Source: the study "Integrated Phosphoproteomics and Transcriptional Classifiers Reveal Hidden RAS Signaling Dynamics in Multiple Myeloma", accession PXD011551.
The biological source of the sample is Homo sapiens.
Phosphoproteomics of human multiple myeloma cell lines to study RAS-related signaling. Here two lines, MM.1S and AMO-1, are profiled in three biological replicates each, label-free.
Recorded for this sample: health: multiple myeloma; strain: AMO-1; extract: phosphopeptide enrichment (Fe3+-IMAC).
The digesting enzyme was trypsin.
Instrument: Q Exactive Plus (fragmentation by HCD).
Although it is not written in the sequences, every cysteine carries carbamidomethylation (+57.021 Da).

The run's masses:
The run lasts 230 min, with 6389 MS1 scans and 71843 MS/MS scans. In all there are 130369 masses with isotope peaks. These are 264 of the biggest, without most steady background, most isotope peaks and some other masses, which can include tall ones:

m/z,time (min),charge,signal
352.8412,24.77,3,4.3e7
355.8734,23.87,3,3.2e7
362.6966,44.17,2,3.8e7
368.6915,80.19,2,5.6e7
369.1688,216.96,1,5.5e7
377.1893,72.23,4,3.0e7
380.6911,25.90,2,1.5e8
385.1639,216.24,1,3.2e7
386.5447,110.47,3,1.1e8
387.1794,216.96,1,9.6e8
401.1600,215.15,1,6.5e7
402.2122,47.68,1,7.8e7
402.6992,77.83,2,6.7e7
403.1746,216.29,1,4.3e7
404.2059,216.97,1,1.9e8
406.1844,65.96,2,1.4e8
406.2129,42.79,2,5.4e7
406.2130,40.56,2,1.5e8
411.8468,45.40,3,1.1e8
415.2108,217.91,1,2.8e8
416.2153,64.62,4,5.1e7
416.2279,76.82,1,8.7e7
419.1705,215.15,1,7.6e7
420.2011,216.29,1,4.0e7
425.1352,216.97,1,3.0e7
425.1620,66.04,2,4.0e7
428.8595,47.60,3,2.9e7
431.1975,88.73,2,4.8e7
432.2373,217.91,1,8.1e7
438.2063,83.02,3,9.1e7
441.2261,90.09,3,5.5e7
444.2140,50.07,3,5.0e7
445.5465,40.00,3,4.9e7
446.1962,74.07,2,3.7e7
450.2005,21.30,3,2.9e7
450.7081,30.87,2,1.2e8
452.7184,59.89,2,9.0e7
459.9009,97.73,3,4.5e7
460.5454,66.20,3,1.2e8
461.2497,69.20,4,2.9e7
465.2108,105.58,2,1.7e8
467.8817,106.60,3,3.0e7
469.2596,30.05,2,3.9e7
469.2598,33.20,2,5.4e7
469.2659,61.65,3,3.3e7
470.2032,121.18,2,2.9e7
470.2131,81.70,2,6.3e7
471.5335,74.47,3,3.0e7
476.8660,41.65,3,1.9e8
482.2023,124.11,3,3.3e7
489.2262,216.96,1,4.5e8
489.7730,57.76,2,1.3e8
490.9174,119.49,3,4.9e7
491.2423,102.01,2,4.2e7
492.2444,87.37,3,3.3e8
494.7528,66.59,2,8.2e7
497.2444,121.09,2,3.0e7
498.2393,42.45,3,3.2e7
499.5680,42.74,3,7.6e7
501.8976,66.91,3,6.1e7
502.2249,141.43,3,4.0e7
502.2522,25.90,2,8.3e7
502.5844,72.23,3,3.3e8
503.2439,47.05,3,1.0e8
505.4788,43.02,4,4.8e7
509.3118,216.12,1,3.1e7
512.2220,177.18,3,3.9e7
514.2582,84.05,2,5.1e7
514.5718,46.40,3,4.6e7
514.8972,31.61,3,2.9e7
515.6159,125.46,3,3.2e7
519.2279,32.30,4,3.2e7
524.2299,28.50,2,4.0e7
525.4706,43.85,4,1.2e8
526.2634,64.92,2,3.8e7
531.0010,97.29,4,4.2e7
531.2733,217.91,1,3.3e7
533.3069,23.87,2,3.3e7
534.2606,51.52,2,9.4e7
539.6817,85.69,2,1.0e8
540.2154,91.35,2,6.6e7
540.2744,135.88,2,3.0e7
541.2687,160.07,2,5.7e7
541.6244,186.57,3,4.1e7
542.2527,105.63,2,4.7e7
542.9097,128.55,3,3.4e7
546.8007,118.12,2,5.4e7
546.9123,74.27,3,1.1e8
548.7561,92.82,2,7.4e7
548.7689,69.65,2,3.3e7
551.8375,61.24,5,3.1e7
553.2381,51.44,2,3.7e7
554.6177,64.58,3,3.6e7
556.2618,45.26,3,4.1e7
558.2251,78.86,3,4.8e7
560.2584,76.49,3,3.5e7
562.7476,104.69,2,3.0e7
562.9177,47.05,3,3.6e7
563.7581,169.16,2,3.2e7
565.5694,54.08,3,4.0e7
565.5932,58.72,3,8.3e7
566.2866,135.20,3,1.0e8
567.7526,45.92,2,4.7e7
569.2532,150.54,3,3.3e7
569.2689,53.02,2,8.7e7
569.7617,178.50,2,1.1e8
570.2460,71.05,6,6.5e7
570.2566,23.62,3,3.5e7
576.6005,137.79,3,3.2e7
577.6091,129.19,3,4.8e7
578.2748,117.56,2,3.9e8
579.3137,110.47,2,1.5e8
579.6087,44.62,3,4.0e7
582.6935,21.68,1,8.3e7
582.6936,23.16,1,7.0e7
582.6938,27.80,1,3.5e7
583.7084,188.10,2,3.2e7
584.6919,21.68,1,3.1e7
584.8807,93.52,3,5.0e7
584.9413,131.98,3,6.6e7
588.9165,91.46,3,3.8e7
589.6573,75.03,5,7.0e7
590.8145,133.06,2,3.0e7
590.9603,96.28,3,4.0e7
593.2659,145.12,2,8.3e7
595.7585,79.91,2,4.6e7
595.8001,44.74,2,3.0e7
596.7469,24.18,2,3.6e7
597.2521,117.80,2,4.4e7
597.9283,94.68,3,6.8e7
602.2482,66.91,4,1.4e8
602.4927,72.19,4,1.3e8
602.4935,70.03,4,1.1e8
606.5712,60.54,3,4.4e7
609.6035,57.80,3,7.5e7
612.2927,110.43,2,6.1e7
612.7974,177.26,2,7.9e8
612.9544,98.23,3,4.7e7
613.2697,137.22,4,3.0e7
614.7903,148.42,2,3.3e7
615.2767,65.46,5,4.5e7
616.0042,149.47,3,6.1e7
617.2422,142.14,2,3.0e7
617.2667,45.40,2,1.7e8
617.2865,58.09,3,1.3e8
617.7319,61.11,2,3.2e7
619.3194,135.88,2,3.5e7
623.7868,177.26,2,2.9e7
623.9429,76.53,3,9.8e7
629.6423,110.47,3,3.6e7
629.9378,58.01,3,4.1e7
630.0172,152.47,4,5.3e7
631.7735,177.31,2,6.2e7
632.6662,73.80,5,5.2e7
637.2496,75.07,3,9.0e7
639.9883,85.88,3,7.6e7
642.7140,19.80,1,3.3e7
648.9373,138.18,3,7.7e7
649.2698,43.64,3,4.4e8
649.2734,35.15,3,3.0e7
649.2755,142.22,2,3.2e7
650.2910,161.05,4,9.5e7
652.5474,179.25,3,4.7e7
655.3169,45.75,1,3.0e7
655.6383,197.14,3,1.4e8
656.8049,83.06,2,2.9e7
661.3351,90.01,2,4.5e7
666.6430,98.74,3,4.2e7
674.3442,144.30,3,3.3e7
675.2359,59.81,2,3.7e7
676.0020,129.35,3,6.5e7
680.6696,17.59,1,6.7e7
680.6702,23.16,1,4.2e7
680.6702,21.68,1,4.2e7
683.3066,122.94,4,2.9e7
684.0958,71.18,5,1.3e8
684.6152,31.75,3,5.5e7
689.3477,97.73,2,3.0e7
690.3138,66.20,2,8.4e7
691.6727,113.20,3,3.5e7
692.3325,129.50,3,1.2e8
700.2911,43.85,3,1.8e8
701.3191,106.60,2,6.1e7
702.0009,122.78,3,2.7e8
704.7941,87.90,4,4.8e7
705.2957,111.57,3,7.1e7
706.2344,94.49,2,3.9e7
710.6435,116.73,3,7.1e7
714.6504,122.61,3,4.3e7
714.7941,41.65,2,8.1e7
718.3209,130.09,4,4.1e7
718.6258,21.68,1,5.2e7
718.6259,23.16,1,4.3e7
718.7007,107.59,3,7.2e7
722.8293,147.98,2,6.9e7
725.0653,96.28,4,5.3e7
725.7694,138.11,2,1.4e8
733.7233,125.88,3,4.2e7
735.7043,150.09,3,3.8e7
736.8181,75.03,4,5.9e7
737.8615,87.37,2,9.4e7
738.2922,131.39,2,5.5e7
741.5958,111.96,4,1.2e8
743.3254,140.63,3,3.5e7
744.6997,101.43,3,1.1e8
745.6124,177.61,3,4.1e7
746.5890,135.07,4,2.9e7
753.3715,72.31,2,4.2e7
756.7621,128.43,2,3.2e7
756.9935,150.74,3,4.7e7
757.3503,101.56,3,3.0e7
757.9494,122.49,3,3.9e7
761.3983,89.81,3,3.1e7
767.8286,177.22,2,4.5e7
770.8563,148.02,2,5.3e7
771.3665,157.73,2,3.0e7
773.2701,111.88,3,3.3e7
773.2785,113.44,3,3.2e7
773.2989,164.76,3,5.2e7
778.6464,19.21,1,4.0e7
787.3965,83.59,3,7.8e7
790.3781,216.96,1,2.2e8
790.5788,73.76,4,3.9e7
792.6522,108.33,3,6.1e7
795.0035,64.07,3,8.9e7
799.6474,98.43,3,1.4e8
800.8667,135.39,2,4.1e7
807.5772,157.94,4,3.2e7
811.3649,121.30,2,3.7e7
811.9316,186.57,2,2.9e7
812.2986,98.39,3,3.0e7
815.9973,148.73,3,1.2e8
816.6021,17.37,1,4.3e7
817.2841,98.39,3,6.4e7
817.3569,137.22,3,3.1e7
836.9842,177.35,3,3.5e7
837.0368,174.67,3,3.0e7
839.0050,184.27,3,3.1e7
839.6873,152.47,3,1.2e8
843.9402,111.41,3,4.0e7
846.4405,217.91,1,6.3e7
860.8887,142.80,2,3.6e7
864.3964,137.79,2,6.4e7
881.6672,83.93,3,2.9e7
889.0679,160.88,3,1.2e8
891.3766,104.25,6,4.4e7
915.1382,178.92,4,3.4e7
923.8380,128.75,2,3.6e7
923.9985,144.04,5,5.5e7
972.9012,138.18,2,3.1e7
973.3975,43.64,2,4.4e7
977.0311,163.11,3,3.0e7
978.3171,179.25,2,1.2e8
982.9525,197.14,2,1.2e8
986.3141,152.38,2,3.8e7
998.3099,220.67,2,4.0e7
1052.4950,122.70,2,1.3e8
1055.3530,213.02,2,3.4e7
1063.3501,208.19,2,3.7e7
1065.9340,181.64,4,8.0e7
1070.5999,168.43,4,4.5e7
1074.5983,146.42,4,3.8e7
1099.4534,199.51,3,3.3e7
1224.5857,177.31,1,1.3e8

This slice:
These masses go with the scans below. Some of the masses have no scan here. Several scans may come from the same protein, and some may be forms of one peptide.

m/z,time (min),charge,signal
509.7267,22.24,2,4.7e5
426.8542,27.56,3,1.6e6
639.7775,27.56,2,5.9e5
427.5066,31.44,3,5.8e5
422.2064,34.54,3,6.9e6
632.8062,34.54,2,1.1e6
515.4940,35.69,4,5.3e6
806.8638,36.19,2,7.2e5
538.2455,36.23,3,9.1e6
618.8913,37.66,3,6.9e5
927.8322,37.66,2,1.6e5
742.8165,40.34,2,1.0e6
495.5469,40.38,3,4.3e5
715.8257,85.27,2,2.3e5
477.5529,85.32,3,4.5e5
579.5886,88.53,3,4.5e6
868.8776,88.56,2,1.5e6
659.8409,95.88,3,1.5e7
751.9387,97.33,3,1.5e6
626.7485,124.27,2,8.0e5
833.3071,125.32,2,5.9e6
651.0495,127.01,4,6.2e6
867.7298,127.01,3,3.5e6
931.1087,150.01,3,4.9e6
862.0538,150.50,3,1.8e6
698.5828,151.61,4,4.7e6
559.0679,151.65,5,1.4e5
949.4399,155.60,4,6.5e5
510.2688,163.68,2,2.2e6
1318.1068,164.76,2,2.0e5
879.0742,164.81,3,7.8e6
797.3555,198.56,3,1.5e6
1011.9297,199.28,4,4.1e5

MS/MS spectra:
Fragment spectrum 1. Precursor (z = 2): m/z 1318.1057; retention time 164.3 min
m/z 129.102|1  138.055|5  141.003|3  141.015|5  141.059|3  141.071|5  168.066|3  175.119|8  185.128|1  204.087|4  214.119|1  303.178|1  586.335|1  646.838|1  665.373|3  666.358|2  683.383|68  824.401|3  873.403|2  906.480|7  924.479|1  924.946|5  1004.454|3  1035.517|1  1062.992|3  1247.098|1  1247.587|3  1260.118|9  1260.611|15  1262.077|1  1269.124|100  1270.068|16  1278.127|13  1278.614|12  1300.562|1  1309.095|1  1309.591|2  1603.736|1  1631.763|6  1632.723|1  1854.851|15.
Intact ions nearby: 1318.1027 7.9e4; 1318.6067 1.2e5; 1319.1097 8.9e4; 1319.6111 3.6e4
Interpretation: ALVEFESNPEETREPGS(+79.97)PPSVQR
How sure: 0.99
From: Coiled-coil domain-containing protein 86 (CCDC86, Q9H6F5)
Ion assignments:
175.119	y1+
185.128	b2+
303.178	y2+
586.335	y5+
646.838	y12-H3PO4++
665.373	y6-H2O+
666.358	y6-NH3+
683.383	y6+
824.401	y15-H3PO4++
873.403	y15++
906.480	y9-H3PO4+
924.946	y17-H3PO4++
1004.454	y9+
1035.517	y10-H3PO4+
1062.992	y19-H3PO4++
1269.124	precursor-H3PO4++
1309.095	precursor-H2O++
1309.591	precursor-NH3++
1631.763	b14+
1854.851	b17-H3PO4+

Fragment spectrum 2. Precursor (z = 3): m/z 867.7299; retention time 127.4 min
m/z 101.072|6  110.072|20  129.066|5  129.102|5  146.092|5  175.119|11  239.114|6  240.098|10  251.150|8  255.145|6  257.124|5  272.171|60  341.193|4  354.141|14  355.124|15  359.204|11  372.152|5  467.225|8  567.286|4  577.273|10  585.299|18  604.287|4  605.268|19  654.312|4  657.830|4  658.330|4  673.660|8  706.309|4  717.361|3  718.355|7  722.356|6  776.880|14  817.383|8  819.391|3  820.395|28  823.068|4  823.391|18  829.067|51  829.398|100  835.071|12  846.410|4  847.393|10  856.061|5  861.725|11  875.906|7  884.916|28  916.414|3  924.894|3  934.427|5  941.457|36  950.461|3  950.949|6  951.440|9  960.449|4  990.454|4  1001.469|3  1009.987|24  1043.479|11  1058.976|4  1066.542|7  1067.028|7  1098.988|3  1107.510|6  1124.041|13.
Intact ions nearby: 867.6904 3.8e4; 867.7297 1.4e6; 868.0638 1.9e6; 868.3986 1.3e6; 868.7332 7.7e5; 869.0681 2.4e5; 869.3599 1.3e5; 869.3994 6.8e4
Interpretation: QQDLHLESPQRQPEYS(+79.97)PESPR
How sure: 0.99
From: Coiled-coil domain-containing protein 86 (CCDC86, Q9H6F5)
Ion assignments:
101.072	a1+
110.072	imm H
175.119	y1+
239.114	b2-H2O+
240.098	b2-NH3+
251.150	int LH
255.145	y2-NH3+
257.124	b2+
272.171	y2+
341.193	y3-H2O+
354.141	b3-H2O+
355.124	b3-NH3+
359.204	y3+
372.152	b3+
467.225	b4-H2O+
567.286	y5-H2O+
585.299	y5+
604.287	b5-H2O+
605.268	b5-NH3+
657.830	b11-H2O++
658.330	b11-H2O++ isotope
717.361	b6-H2O+
718.355	b6-NH3+
722.356	b12-NH3++
776.880	y13-H3PO4++
817.383	y7-H3PO4+
820.395	y14-H3PO4++
835.071	precursor-H3PO4+++
846.410	b7-H2O+
847.393	b7-NH3+
861.725	precursor-H2O+++
884.916	y15-H3PO4++
924.894	y15-H2O++
934.427	b8-NH3+
941.457	y16-H3PO4++
990.454	y16++
1009.987	y17-H3PO4++
1043.479	y9-H3PO4+
1058.976	y17++
1124.041	y19-H3PO4++

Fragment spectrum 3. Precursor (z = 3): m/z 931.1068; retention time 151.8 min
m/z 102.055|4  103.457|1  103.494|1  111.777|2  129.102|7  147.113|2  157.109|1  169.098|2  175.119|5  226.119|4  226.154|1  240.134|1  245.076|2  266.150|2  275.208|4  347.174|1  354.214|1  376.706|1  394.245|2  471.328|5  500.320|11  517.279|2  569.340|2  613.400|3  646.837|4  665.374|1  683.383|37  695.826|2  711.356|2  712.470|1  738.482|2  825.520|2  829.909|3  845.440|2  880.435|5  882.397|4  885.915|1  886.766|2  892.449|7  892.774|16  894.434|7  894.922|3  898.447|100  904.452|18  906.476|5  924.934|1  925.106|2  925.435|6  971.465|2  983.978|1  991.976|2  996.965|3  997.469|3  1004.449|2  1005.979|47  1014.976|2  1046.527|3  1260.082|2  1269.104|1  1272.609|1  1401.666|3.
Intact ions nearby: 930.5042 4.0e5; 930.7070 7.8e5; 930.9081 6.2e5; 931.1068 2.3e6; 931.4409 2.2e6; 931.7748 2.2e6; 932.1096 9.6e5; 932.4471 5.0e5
Compared with scan 1, this peptide measures about 156.10 Da heavier. Recurring here: that scan's y1+, y6+ and y9+.
Interpretation: RALVEFESNPEETREPGS(+79.97)PPSVQR
How sure: 0.90
From: Coiled-coil domain-containing protein 86 (CCDC86, Q9H6F5)
Ion assignments:
102.055	imm E
157.109	y1-H2O+
175.119	y1+
376.706	y7-H3PO4++
569.340	b5+
646.837	y12-H3PO4++
665.374	y6-H2O+
683.383	y6+
695.826	y12++
711.356	y13-H3PO4++
829.909	b14++
845.440	b7+
885.915	b15-NH3++
894.434	b15++
898.447	precursor-H3PO4+++
906.476	y9-H3PO4+
924.934	y17-H3PO4++
925.106	precursor-H2O+++
925.435	precursor-NH3+++
971.465	b17++
1004.449	y9+
1005.979	b18-H3PO4++
1046.527	b9+
1269.104	y23-H3PO4++
1272.609	b11+
1401.666	b12+

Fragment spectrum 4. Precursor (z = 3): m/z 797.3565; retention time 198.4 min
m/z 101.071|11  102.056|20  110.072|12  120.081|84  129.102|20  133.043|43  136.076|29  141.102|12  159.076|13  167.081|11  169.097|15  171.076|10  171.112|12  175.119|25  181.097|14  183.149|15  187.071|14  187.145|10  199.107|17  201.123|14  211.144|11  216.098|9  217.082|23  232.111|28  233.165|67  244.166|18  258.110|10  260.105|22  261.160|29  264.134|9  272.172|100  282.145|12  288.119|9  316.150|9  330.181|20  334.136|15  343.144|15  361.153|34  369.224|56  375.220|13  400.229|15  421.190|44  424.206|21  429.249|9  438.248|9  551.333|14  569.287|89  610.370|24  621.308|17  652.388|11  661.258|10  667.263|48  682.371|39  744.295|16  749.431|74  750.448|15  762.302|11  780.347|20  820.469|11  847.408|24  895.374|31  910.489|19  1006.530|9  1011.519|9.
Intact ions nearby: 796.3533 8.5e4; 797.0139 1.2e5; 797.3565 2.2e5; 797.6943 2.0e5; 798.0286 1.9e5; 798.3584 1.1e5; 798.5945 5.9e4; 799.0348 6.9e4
Interpretation: FICVTPTTCSNTIDLPMS(+79.97)PR
How sure: 0.99
From: Signal transducer and activator of transcription 3 (STAT3, P40763)
Ion assignments:
120.081	imm F
133.043	imm C(cam)
171.112	int TP-CO
175.119	y1+
181.097	int TP-H2O
183.149	int LP-CO
199.107	int TP
201.123	int VT
211.144	int LP
216.098	int NT
232.111	int CV-CO
233.165	a2+
260.105	int CV
261.160	b2+
272.172	y2+
334.136	y5++
343.144	int CVT-H2O
361.153	int CVT
421.190	b3+
569.287	y5-H3PO4+
621.308	b5+
661.258	int PTTCSN
667.263	y5+
682.371	y6-H3PO4+
780.347	y6+
895.374	y7+
910.489	y8-H3PO4+

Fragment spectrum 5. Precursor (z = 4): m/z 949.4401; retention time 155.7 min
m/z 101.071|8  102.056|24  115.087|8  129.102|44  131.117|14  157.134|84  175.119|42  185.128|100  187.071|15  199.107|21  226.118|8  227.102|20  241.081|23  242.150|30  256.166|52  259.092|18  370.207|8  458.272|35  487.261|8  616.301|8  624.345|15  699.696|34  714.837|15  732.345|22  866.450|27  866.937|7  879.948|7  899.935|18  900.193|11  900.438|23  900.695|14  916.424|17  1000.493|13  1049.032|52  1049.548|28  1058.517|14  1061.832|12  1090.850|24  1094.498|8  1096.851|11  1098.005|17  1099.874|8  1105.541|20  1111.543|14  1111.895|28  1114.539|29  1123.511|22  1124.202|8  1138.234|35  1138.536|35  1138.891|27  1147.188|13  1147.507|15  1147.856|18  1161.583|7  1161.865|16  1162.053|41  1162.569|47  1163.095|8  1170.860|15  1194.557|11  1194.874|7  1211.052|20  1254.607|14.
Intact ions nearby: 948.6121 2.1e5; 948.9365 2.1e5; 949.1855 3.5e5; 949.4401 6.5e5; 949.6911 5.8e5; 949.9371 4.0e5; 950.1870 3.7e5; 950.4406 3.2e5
Interpretation: LQQGAGLES(+79.97)PQGQPEPGAAS(+79.97)PQRQQDLHLESPQR
How sure: 0.90
From: Coiled-coil domain-containing protein 86 (CCDC86, Q9H6F5)
Ion assignments:
101.071	imm Q
102.056	imm E
175.119	y1+
226.118	int PGA
242.150	b2+
370.207	b3+
487.261	y4+
616.301	y5+
732.345	y19+++
866.450	y7+
1000.493	y18-H3PO4++
1049.032	y19-H3PO4++
1098.005	y19++
1123.511	y30+++
1211.052	y21++
1254.607	y23-H3PO4++

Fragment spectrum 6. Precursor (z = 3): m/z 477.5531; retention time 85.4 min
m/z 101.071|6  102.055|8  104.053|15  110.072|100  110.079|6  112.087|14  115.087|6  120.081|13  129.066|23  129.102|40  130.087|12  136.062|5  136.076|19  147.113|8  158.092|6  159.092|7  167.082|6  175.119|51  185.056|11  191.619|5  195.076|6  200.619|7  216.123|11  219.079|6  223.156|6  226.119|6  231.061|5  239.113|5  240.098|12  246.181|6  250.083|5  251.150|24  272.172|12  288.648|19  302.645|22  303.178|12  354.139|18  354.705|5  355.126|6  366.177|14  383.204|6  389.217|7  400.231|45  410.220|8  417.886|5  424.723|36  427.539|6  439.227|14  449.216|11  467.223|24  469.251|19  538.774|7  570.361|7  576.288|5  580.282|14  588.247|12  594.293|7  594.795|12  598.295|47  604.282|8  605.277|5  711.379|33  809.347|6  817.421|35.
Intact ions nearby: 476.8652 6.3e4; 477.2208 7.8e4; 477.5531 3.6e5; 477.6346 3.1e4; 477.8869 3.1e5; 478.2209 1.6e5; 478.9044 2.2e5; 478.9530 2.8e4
Interpretation: QQDLHLES(+79.97)PQR
How sure: 0.99
From: Coiled-coil domain-containing protein 86 (CCDC86, Q9H6F5)
Ion assignments:
101.071	a1+
102.055	imm E
110.072	imm H
112.087	imm R-NH3
158.092	y1-NH3+
175.119	y1+
200.619	y3++
223.156	int LH-CO
226.119	int PQ
239.113	b2-H2O+
240.098	b2-NH3+
251.150	int LH
302.645	b5-H2O++
303.178	y2+
354.139	b3-H2O+
355.126	b3-NH3+
366.177	int DLH
383.204	y3-NH3+
400.231	y3+
424.723	y7-H3PO4++
467.223	b4-H2O+
469.251	y4-H3PO4+
538.774	y9-H3PO4++
598.295	y5-H3PO4+
604.282	b5-H2O+
711.379	y6-H3PO4+

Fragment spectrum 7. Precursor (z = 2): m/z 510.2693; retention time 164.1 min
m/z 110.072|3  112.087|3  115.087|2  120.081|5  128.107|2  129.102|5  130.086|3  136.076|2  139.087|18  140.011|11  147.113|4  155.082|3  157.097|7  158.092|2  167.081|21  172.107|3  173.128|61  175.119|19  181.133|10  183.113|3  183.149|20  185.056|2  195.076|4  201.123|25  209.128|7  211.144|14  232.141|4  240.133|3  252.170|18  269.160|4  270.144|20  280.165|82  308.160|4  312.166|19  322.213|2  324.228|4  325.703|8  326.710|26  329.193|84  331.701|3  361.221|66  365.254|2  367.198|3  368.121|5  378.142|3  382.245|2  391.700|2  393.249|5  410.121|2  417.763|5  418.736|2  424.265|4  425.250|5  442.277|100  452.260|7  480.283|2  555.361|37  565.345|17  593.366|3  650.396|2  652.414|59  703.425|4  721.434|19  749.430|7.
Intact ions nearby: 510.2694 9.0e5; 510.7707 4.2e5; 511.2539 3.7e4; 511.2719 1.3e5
Interpretation: SLS(+79.97)PILPGR
How sure: 0.99
From: Rho guanine nucleotide exchange factor 18 (ARHGEF18, Q6ZSZ5)
Ion assignments:
112.087	imm R-NH3
155.082	int PG
158.092	y1-NH3+
173.128	a2+
175.119	y1+
183.113	b2-H2O+
183.149	int PI-CO
201.123	b2+
211.144	int PI
232.141	y2+
270.144	b3-H3PO4+
312.166	y3-NH3+
324.228	int PIL
326.710	y6++
329.193	y3+
361.221	y7-H3PO4++
367.198	b4-H3PO4+
368.121	b3+
378.142	int LS(+79.97)P
417.763	y8-H3PO4++
424.265	y4-H2O+
425.250	y4-NH3+
442.277	y4+
480.283	b5-H3PO4+
555.361	y5+
593.366	b6-H3PO4+
652.414	y6+
721.434	y7-H3PO4+

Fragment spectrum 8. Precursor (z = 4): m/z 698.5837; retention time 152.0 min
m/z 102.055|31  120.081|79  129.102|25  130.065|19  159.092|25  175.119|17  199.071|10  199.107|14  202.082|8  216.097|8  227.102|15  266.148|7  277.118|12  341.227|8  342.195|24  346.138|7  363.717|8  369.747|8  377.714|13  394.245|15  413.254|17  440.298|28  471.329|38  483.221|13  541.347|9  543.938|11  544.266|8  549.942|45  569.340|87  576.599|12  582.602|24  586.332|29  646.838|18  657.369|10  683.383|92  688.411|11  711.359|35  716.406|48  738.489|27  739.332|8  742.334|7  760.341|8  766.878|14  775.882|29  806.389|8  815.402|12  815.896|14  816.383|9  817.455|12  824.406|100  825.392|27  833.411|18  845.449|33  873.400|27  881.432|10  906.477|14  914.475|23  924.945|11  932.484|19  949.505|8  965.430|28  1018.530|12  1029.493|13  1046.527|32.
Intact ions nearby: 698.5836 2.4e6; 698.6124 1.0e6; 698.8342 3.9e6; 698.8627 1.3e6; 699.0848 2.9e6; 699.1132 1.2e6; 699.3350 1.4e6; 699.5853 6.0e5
Same neutral mass as scan 3, at another charge and at about the same time. Recurring here: that scan's b5+, b7+, b9+, y1+ and y6+.
Interpretation: RALVEFESNPEETREPGS(+79.97)PPSVQR
How sure: 0.98
From: Coiled-coil domain-containing protein 86 (CCDC86, Q9H6F5)
Ion assignments:
102.055	imm E
120.081	imm F
175.119	y1+
199.107	int PE-CO
202.082	int SN
227.102	int PE
277.118	int EF
341.227	b3+
342.195	y6++
440.298	b4+
541.347	a5+
569.340	b5+
582.602	y15+++
586.332	y5+
646.838	y12-H3PO4++
683.383	y6+
688.411	a6+
711.359	y13-H3PO4++
716.406	b6+
742.334	int PEETRE
760.341	y13++
775.882	y14-H3PO4++
817.455	a7+
824.406	y15-H3PO4++
845.449	b7+
873.400	y15++
881.432	y16-H3PO4++
906.477	y9-H3PO4+
914.475	b8-H2O+
924.945	y17-H3PO4++
932.484	b8+
965.430	y17-NH3++
1018.530	a9+
1029.493	b9-NH3+
1046.527	b9+

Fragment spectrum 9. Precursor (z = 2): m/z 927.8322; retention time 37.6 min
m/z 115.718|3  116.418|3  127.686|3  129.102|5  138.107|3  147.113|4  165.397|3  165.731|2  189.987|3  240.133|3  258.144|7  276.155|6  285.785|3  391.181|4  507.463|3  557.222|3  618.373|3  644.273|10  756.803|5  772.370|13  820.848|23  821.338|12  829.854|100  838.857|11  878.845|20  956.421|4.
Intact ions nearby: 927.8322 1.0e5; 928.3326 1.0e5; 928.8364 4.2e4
Interpretation: WGREDKS(+79.97)DQS(+79.97)DDEK
How sure: 0.90
From: RNA polymerase-associated protein LEO1 (LEO1, Q8WVC0)
Ion assignments:
129.102	y1-H2O+
147.113	y1+
258.144	y2-H2O+
276.155	y2+
391.181	y3+
644.273	b5+
772.370	b6+
878.845	precursor-H3PO4++
956.421	b8-H3PO4+

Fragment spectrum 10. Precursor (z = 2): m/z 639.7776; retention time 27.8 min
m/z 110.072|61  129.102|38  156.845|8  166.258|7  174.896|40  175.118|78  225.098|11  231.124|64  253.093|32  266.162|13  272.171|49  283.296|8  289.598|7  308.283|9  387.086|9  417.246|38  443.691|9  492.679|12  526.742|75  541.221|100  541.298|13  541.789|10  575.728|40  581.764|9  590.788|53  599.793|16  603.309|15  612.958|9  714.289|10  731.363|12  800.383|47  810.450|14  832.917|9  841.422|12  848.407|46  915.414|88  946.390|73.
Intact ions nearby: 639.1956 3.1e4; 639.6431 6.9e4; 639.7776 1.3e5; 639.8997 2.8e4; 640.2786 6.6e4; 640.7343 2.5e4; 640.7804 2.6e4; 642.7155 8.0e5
Interpretation: KHDS(+79.97)GAADLER
How sure: 0.99
From: Huntingtin-interacting protein K (HYPK, Q9NX55)
Ion assignments:
110.072	imm H
175.118	y1+
225.098	int HD-CO
253.093	int HD
266.162	b2+
417.246	y3+
526.742	y10-H3PO4++
575.728	y10++
590.788	precursor-H3PO4++
603.309	y5+
731.363	y7+
800.383	y8-H3PO4+
915.414	y9-H3PO4+

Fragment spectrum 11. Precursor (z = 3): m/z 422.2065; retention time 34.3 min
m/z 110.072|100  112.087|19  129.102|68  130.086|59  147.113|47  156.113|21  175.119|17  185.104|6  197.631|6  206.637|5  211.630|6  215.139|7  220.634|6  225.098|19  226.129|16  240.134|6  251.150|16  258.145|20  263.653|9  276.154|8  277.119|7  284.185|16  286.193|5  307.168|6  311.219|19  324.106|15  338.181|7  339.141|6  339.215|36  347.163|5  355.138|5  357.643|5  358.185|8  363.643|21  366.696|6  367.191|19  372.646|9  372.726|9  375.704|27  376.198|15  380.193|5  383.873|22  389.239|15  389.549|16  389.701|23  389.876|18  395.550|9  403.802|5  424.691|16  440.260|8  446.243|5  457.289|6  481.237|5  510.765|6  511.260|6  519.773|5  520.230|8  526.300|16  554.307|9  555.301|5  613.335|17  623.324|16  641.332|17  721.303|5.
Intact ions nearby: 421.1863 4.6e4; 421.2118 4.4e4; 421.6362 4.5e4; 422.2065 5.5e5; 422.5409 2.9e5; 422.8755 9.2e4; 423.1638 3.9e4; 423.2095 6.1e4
Interpretation: RS(+79.97)LTNSHLEK
How sure: 0.99
From: Sodium-coupled neutral amino acid symporter 1 (SLC38A1, Q9H2H9)
Ion assignments:
110.072	imm H
112.087	imm R-NH3
129.102	y1-H2O+
130.086	y1-NH3+
147.113	y1+
215.139	int LT
220.634	b4-H3PO4++
225.098	int SH
226.129	b2-H3PO4+
251.150	int HL
258.145	y2-H2O+
263.653	y4++
276.154	y2+
307.168	y5++
324.106	b2+
338.181	int SHL
339.141	int NSH
339.215	b3-H3PO4+
380.193	int HLE
389.239	y3+
389.549	precursor-H3PO4+++
389.701	b7-H3PO4++
440.260	b4-H3PO4+
446.243	b8-H3PO4++
510.765	b9-H3PO4++
520.230	b4-H2O+
526.300	y4+
554.307	b5-H3PO4+
613.335	y5+
641.332	b6-H3PO4+
721.303	b6-H2O+

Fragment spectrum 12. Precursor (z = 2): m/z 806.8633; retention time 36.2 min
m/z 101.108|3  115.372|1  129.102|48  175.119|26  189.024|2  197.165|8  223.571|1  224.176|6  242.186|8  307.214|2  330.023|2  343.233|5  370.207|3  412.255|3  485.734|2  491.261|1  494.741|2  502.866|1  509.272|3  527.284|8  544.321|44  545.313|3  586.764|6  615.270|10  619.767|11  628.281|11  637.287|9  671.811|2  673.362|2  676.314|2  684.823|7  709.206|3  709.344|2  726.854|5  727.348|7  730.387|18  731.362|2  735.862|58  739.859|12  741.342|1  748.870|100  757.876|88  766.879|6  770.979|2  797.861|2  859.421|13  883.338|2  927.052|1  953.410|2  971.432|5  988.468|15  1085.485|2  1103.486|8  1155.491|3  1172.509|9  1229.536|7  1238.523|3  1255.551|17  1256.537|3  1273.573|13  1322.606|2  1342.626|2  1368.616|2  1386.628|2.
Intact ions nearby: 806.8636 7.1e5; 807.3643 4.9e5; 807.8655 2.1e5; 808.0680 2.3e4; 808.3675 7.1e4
Interpretation: KLTS(+79.97)DEEGEPSGKR
How sure: 0.99
From: RNA polymerase-associated protein LEO1 (LEO1, Q8WVC0)
Ion assignments:
101.108	a1+
175.119	y1+
224.176	b2-H2O+
242.186	b2+
343.233	b3+
370.207	int PSGK
412.255	b4-H3PO4+
485.734	y9-H2O++
494.741	y9++
527.284	b5-H3PO4+
544.321	y5+
586.764	y11-H3PO4++
637.287	y12-H3PO4++
673.362	y6+
730.387	y7+
757.876	precursor-H3PO4++
797.861	precursor-H2O++
859.421	y8+
883.338	b7+
971.432	b9-H3PO4+
988.468	y9+
1085.485	y10-H2O+
1103.486	y10+
1172.509	y11-H3PO4+
1273.573	y12-H3PO4+
1386.628	y13-H3PO4+

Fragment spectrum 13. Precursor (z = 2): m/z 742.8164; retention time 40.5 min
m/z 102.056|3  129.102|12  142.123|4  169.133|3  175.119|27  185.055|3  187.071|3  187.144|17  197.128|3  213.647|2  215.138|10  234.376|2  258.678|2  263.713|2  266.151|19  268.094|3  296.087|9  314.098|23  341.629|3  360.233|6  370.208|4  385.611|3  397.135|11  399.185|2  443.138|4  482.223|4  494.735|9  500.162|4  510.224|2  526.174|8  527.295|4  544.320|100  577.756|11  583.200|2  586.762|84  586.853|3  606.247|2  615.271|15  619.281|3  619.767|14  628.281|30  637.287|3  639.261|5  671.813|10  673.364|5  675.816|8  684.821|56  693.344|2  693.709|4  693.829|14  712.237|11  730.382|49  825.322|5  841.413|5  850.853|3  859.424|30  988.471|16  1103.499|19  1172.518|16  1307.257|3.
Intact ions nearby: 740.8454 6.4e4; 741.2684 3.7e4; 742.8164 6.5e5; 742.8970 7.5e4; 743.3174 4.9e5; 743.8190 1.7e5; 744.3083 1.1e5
Against scan 12, this peptide measures about 128.09 Da lighter. Recurring here: scan 12's y1+, y5+, y6+, y7+, y8+, y9+, y9++ and y10+. Moved by the same mass: scan 12's b3+ to 215.138 (b2+ here).
Interpretation: LTS(+79.97)DEEGEPSGKR
How sure: 0.99
From: RNA polymerase-associated protein LEO1 (LEO1, Q8WVC0)
Ion assignments:
102.056	imm E
175.119	y1+
187.071	int EG
187.144	a2+
197.128	b2-H2O+
215.138	b2+
360.233	y3+
370.208	int PSGK
399.185	b4-H3PO4+
494.735	y9++
527.295	y5-NH3+
544.320	y5+
586.762	y11-H3PO4++
637.287	y12-H3PO4++
673.364	y6+
693.829	precursor-H3PO4++
730.382	y7+
841.413	y8-H2O+
859.424	y8+
988.471	y9+
1103.499	y10+
1172.518	y11-H3PO4+

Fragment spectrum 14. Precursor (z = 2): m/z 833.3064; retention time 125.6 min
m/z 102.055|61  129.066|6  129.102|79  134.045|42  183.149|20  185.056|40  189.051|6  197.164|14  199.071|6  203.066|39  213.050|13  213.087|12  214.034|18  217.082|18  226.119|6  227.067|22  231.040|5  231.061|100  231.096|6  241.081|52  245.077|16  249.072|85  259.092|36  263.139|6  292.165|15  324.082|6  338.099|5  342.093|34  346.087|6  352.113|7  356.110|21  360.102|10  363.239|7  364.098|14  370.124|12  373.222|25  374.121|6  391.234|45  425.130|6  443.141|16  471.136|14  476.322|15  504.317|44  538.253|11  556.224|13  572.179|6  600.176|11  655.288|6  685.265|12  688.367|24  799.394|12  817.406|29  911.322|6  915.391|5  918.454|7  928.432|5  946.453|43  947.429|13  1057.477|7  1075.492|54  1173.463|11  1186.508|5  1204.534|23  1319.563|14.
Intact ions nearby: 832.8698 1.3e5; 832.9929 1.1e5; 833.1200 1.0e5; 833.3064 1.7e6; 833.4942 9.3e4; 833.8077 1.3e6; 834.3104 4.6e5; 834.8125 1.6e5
Interpretation: KYVIS(+79.97)DEEEEDDD
How sure: 0.99
From: RNA polymerase-associated protein LEO1 (LEO1, Q8WVC0)
Ion assignments:
102.055	imm E
134.045	y1+
217.082	int DE-CO
227.067	int DE-H2O
231.061	y2-H2O+
231.096	int EE-CO
241.081	int EE-H2O
245.077	int DE
249.072	y2+
259.092	int EE
263.139	int YV
292.165	b2+
342.093	int EDD-H2O
346.087	y3-H2O+
356.110	int DEE-H2O
360.102	int EDD
363.239	a3+
364.098	y3+
373.222	b3-H2O+
374.121	int DEE
391.234	b3+
476.322	a4+
504.317	b4+
538.253	b9-H3PO4++
688.367	b6-H3PO4+
817.406	b7-H3PO4+
915.391	b7+
946.453	b8-H3PO4+
1075.492	b9-H3PO4+
1173.463	b9+
1204.534	b10-H3PO4+
1319.563	b11-H3PO4+

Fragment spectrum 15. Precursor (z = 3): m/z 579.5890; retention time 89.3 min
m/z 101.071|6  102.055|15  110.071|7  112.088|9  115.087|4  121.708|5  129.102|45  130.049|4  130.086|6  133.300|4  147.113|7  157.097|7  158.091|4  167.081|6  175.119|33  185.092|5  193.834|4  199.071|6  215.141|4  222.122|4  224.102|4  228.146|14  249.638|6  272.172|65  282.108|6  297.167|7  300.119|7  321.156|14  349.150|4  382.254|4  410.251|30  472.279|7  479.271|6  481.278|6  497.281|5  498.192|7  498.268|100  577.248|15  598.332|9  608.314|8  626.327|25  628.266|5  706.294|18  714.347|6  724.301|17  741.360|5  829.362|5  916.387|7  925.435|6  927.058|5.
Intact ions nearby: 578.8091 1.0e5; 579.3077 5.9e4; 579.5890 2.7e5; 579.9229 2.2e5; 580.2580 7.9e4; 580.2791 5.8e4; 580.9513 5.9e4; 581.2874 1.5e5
Interpretation: RAS(+79.97)ISEPSDTDPEPR
How sure: 0.99
From: Serine/threonine-protein kinase 11-interacting protein (STK11IP, Q8N1F8)
Ion assignments:
102.055	imm E
112.088	imm R-NH3
157.097	int PS-CO
158.091	y1-NH3+
167.081	int PS-H2O
175.119	y1+
185.092	int PS
228.146	b2+
249.638	y4++
272.172	y2+
282.108	int PSD-H2O
297.167	b3-H3PO4+
300.119	int PSD
410.251	b4-H3PO4+
497.281	b5-H3PO4+
498.268	y4+
577.248	b5-H2O+
626.327	b6-H3PO4+
706.294	b6-H2O+
714.347	y6+
724.301	b6+
829.362	y7+
916.387	y8+
925.435	b9-H3PO4+

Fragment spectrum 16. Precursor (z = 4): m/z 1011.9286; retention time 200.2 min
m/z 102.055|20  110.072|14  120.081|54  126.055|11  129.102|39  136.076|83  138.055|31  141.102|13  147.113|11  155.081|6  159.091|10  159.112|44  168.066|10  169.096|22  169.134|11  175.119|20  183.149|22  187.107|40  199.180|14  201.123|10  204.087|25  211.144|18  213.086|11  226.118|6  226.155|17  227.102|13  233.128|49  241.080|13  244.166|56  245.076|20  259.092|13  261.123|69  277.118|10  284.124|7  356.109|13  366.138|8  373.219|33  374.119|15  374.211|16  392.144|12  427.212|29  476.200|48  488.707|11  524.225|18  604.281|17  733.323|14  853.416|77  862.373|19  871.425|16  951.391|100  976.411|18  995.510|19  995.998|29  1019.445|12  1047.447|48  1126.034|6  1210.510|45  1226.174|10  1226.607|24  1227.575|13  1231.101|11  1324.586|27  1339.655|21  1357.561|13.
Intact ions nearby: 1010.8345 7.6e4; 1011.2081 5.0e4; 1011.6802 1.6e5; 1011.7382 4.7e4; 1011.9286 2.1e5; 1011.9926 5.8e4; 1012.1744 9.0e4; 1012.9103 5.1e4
Interpretation: no peptide assigned

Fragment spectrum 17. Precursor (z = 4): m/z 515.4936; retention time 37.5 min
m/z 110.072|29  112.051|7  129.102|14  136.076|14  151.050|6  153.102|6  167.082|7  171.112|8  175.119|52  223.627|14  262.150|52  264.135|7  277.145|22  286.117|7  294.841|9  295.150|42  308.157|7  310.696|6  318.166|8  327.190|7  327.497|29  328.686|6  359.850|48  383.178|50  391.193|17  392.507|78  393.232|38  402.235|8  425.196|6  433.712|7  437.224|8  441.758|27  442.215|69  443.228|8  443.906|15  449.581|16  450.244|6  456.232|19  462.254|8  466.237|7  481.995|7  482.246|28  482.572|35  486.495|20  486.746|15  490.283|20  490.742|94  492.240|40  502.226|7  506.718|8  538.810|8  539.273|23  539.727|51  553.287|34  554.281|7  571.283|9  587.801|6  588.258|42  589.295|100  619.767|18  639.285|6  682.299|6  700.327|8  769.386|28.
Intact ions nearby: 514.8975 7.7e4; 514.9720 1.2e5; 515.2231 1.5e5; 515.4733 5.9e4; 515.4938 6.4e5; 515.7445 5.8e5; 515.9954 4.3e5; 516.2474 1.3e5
Interpretation: unknown

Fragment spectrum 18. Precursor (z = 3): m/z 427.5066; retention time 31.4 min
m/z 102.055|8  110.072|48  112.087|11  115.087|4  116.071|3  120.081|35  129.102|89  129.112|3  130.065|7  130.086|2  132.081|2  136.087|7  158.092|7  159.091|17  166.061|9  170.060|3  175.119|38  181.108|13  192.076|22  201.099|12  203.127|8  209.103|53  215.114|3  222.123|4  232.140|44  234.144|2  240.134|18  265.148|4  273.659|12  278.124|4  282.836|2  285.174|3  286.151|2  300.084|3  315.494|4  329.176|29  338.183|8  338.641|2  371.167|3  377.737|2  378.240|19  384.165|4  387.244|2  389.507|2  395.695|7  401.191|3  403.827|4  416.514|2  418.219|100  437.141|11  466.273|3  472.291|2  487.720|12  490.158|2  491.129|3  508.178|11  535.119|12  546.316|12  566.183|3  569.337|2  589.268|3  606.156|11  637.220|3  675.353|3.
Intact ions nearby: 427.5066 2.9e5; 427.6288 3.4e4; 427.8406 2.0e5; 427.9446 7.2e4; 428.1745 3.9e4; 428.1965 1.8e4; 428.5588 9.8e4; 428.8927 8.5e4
Interpretation: AHS(+79.97)DDEKWGR
How sure: 0.99
From: RNA polymerase-associated protein LEO1 (LEO1, Q8WVC0)
Ion assignments:
102.055	imm E
110.072	imm H
112.087	imm R-NH3
129.112	imm R
158.092	y1-NH3+
159.091	imm W
175.119	y1+
181.108	a2+
201.099	y3-NH3++
209.103	b2+
215.114	y2-NH3+
232.140	y2+
265.148	y4-NH3++
273.659	y4++
278.124	b3-H3PO4+
329.176	y5-H2O++
338.183	y5++
395.695	y6++
401.191	y3-NH3+
403.827	y9+++
418.219	y3+
487.720	y8-H3PO4++
491.129	b4+
508.178	b5-H3PO4+
535.119	int HS(+79.97)DD
546.316	y4+
606.156	b5+
637.220	b6-H3PO4+
675.353	y5+

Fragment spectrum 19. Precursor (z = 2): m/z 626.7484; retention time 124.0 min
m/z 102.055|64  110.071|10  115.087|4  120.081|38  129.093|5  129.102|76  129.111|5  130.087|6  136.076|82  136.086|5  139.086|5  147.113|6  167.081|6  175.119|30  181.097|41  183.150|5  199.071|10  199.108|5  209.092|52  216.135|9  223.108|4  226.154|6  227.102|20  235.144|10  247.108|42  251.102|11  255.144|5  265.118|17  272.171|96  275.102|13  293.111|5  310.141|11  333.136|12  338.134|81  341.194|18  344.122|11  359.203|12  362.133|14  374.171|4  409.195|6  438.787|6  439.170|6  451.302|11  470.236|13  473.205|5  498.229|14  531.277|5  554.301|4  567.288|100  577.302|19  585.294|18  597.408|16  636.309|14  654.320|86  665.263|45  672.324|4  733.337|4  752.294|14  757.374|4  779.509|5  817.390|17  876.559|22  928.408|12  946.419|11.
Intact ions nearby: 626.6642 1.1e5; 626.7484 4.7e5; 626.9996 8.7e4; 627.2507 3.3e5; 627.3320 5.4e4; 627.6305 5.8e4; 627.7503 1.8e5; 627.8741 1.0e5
Interpretation: (-17.03)-QPEYSPES(+79.97)PR
How sure: 0.99
From: Coiled-coil domain-containing protein 86 (CCDC86, Q9H6F5)
Ion assignments:
102.055	imm E
136.076	imm Y
175.119	y1+
181.097	a2+
199.108	int PE-CO
209.092	b2+
223.108	int YS-CO
227.102	int PE
251.102	int YS
255.144	y2-NH3+
265.118	int EY-CO
272.171	y2+
275.102	int EY-H2O
293.111	int EY
310.141	a3+
333.136	y5++
338.134	b3+
341.194	y3-H3PO4+
409.195	y7-H3PO4++
439.170	y3+
470.236	y4-H3PO4+
567.288	y5-H3PO4+
654.320	y6-H3PO4+
665.263	y5+
752.294	y6+
817.390	y7-H3PO4+
946.419	y8-H3PO4+

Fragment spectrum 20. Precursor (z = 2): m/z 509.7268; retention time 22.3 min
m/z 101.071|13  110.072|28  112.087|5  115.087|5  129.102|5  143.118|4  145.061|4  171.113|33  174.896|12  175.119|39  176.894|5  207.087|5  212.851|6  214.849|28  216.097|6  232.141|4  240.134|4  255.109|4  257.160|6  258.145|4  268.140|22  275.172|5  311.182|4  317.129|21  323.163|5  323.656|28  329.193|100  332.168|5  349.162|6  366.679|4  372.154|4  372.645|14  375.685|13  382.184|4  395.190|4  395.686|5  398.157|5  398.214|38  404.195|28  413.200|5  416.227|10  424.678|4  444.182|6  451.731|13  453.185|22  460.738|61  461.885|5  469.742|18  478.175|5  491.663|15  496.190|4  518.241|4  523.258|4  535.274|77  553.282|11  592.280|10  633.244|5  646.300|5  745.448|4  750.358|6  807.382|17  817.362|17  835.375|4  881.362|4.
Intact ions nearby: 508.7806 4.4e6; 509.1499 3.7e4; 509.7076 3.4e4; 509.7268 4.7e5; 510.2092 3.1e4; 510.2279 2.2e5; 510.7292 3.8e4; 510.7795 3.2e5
Interpretation: LGSQHS(+79.97)PGR
How sure: 0.99
From: Abl interactor 1 (ABI1, Q8IZP0)
Ion assignments:
101.071	imm Q
110.072	imm H
112.087	imm R-NH3
143.118	a2+
145.061	int GS
171.113	b2+
175.119	y1+
216.097	int SQ
232.141	y2+
240.134	b3-H2O+
258.145	b3+
268.140	y5-H3PO4++
311.182	y3-H2O+
317.129	y5++
329.193	y3+
332.168	y6-H3PO4++
372.154	y6-H2O++
372.645	y6-NH3++
375.685	y7-H3PO4++
398.214	y4-H3PO4+
404.195	y8-H3PO4++
424.678	y7++
444.182	y8-H2O++
453.185	y8++
460.738	precursor-H3PO4++
478.175	y4-H2O+
496.190	y4+
523.258	b5+
535.274	y5-H3PO4+
592.280	b6-H3PO4+
633.244	y5+
750.358	y7-H3PO4+
807.382	y8-H3PO4+

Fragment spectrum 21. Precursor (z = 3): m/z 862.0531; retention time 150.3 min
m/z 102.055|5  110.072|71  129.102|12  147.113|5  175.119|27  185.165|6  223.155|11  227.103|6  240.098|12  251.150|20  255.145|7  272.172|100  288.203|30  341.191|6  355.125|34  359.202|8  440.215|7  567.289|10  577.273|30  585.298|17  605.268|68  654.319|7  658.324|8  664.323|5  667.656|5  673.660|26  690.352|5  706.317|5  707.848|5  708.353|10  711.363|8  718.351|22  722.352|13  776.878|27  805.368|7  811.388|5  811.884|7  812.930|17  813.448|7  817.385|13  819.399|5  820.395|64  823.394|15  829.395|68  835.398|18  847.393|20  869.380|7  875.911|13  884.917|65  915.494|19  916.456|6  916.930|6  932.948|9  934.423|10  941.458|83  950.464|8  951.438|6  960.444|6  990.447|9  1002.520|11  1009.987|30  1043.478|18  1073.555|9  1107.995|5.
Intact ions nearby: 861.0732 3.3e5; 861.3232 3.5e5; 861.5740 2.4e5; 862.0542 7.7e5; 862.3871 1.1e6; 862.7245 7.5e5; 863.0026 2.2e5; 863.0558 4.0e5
Relative to scan 2, this peptide measures about 17.03 Da lighter. Recurring here: that scan's y1+, y2+, y3+, y5+ and y16++. Moved by the same mass: that scan's b2+ to 240.098, b3+ to 355.125.
Interpretation: (-17.03)-QQDLHLESPQRQPEYS(+79.97)PESPR
How sure: 0.90
Runners-up: (-17.03)-QQDLHLESPQRQPEYSPES(+79.97)PR (0.10)
The doubt is over which residue is modified.
From: Coiled-coil domain-containing protein 86 (CCDC86, Q9H6F5)
Ion assignments under the best match:
102.055	imm E
110.072	imm H
175.119	y1+
223.155	int LH-CO
227.103	int PE
240.098	b2+
251.150	int LH
255.145	y2-NH3+
272.172	y2+
341.191	y3-H2O+
355.125	b3+
359.202	y3+
567.289	y5-H2O+
577.273	a5+
585.298	y5+
605.268	b5+
654.319	y6-H3PO4+
658.324	b11++
664.323	y11-H3PO4++
690.352	a6+
718.351	b6+
722.352	b12++
776.878	y13-H3PO4++
817.385	y7-H3PO4+
819.399	a7+
820.395	y14-H3PO4++
829.395	precursor-H3PO4+++
835.398	b14++
847.393	b7+
869.380	y14++
884.917	y15-H3PO4++
916.930	b15++
934.423	b8+
941.458	y16-H3PO4++
951.438	b16-H3PO4++
990.447	y16++
1009.987	y17-H3PO4++
1043.478	y9-H3PO4+
1107.995	b19-H3PO4++

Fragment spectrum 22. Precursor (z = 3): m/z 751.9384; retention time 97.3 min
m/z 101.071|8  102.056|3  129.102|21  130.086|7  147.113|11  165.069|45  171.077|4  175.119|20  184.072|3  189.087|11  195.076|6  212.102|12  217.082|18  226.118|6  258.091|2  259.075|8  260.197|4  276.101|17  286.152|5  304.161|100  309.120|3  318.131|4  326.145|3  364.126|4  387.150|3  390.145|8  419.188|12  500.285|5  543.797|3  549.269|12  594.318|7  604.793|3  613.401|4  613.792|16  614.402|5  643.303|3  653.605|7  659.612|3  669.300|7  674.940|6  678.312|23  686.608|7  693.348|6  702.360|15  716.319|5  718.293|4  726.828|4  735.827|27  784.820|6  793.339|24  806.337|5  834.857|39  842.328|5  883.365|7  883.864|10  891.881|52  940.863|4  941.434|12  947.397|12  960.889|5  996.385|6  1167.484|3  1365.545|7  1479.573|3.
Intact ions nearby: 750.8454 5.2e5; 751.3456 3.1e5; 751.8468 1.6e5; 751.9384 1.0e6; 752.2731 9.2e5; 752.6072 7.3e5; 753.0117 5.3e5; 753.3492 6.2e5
Interpretation: M(+15.99)QNT(+79.97)DDEERPQLS(+79.97)DDER
How sure: 0.99
From: RNA polymerase-associated protein LEO1 (LEO1, Q8WVC0)
Ion assignments:
101.071	imm Q
102.056	imm E
175.119	y1+
212.102	b2-CH4SO+
226.118	int PQ
258.091	b2-H2O+
259.075	b2-NH3+
276.101	b2+
286.152	y2-H2O+
304.161	y2+
326.145	b3-CH4SO+
390.145	b3+
419.188	y3+
549.269	y9-H3PO4++
613.792	y10-H3PO4++
678.312	y11-H3PO4++
716.319	y6-H3PO4+
718.293	y11-H2O++
735.827	y12-H3PO4++
784.820	y12++
793.339	y13-H3PO4++
842.328	y13++
940.863	y15-H3PO4++
941.434	y8-H3PO4+

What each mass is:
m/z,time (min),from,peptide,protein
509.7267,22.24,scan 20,LGSQHS(+79.97)PGR,ABI1
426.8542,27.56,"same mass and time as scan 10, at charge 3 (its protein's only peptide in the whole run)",KHDS(+79.97)GAADLER,HYPK (rests on one peptide)
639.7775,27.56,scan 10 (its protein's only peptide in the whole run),KHDS(+79.97)GAADLER,HYPK (rests on one peptide)
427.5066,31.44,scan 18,AHS(+79.97)DDEKWGR,LEO1
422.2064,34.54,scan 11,RS(+79.97)LTNSHLEK,SLC38A1
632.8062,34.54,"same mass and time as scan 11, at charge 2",RS(+79.97)LTNSHLEK,SLC38A1
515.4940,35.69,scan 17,unknown,-
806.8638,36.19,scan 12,KLTS(+79.97)DEEGEPSGKR,LEO1
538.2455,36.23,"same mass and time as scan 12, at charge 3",KLTS(+79.97)DEEGEPSGKR,LEO1
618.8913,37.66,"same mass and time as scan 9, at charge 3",WGREDKS(+79.97)DQS(+79.97)DDEK,LEO1
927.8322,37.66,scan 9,WGREDKS(+79.97)DQS(+79.97)DDEK,LEO1
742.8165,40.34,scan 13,LTS(+79.97)DEEGEPSGKR,LEO1
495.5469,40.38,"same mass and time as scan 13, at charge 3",LTS(+79.97)DEEGEPSGKR,LEO1
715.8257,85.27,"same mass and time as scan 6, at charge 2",QQDLHLES(+79.97)PQR,CCDC86
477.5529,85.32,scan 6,QQDLHLES(+79.97)PQR,CCDC86
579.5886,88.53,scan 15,RAS(+79.97)ISEPSDTDPEPR,STK11IP
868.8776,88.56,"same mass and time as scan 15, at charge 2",RAS(+79.97)ISEPSDTDPEPR,STK11IP
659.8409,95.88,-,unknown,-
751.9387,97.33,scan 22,M(+15.99)QNT(+79.97)DDEERPQLS(+79.97)DDER,LEO1
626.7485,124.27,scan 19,(-17.03)-QPEYSPES(+79.97)PR,CCDC86
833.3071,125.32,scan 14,KYVIS(+79.97)DEEEEDDD,LEO1
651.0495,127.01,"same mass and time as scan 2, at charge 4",QQDLHLESPQRQPEYS(+79.97)PESPR,CCDC86
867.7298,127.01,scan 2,QQDLHLESPQRQPEYS(+79.97)PESPR,CCDC86
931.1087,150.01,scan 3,RALVEFESNPEETREPGS(+79.97)PPSVQR,CCDC86
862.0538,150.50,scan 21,(-17.03)-QQDLHLESPQRQPEYS(+79.97)PESPR (site uncertain),CCDC86
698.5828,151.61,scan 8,RALVEFESNPEETREPGS(+79.97)PPSVQR,CCDC86
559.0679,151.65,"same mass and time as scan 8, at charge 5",RALVEFESNPEETREPGS(+79.97)PPSVQR,CCDC86
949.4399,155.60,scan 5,LQQGAGLES(+79.97)PQGQPEPGAAS(+79.97)PQRQQDLHLESPQR,CCDC86
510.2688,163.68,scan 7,SLS(+79.97)PILPGR,ARHGEF18
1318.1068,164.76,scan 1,ALVEFESNPEETREPGS(+79.97)PPSVQR,CCDC86
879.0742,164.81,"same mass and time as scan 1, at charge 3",ALVEFESNPEETREPGS(+79.97)PPSVQR,CCDC86
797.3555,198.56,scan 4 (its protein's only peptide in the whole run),FICVTPTTCSNTIDLPMS(+79.97)PR,STAT3 (rests on one peptide)
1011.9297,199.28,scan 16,unknown,-

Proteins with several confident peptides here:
- Scans 1, 2, 3, 5, 6, 8, 19 and 21: 6 peptides of Coiled-coil domain-containing protein 86 (CCDC86, Q9H6F5). These scans cover residues 30-53 and 72-115 of its 360 residues.
- Scans 9, 12, 13, 14, 18 and 22: 6 peptides of RNA polymerase-associated protein LEO1 (LEO1, Q8WVC0). These scans cover residues 138-158, 185-201, 627-640 and 654-666 of its 666 residues.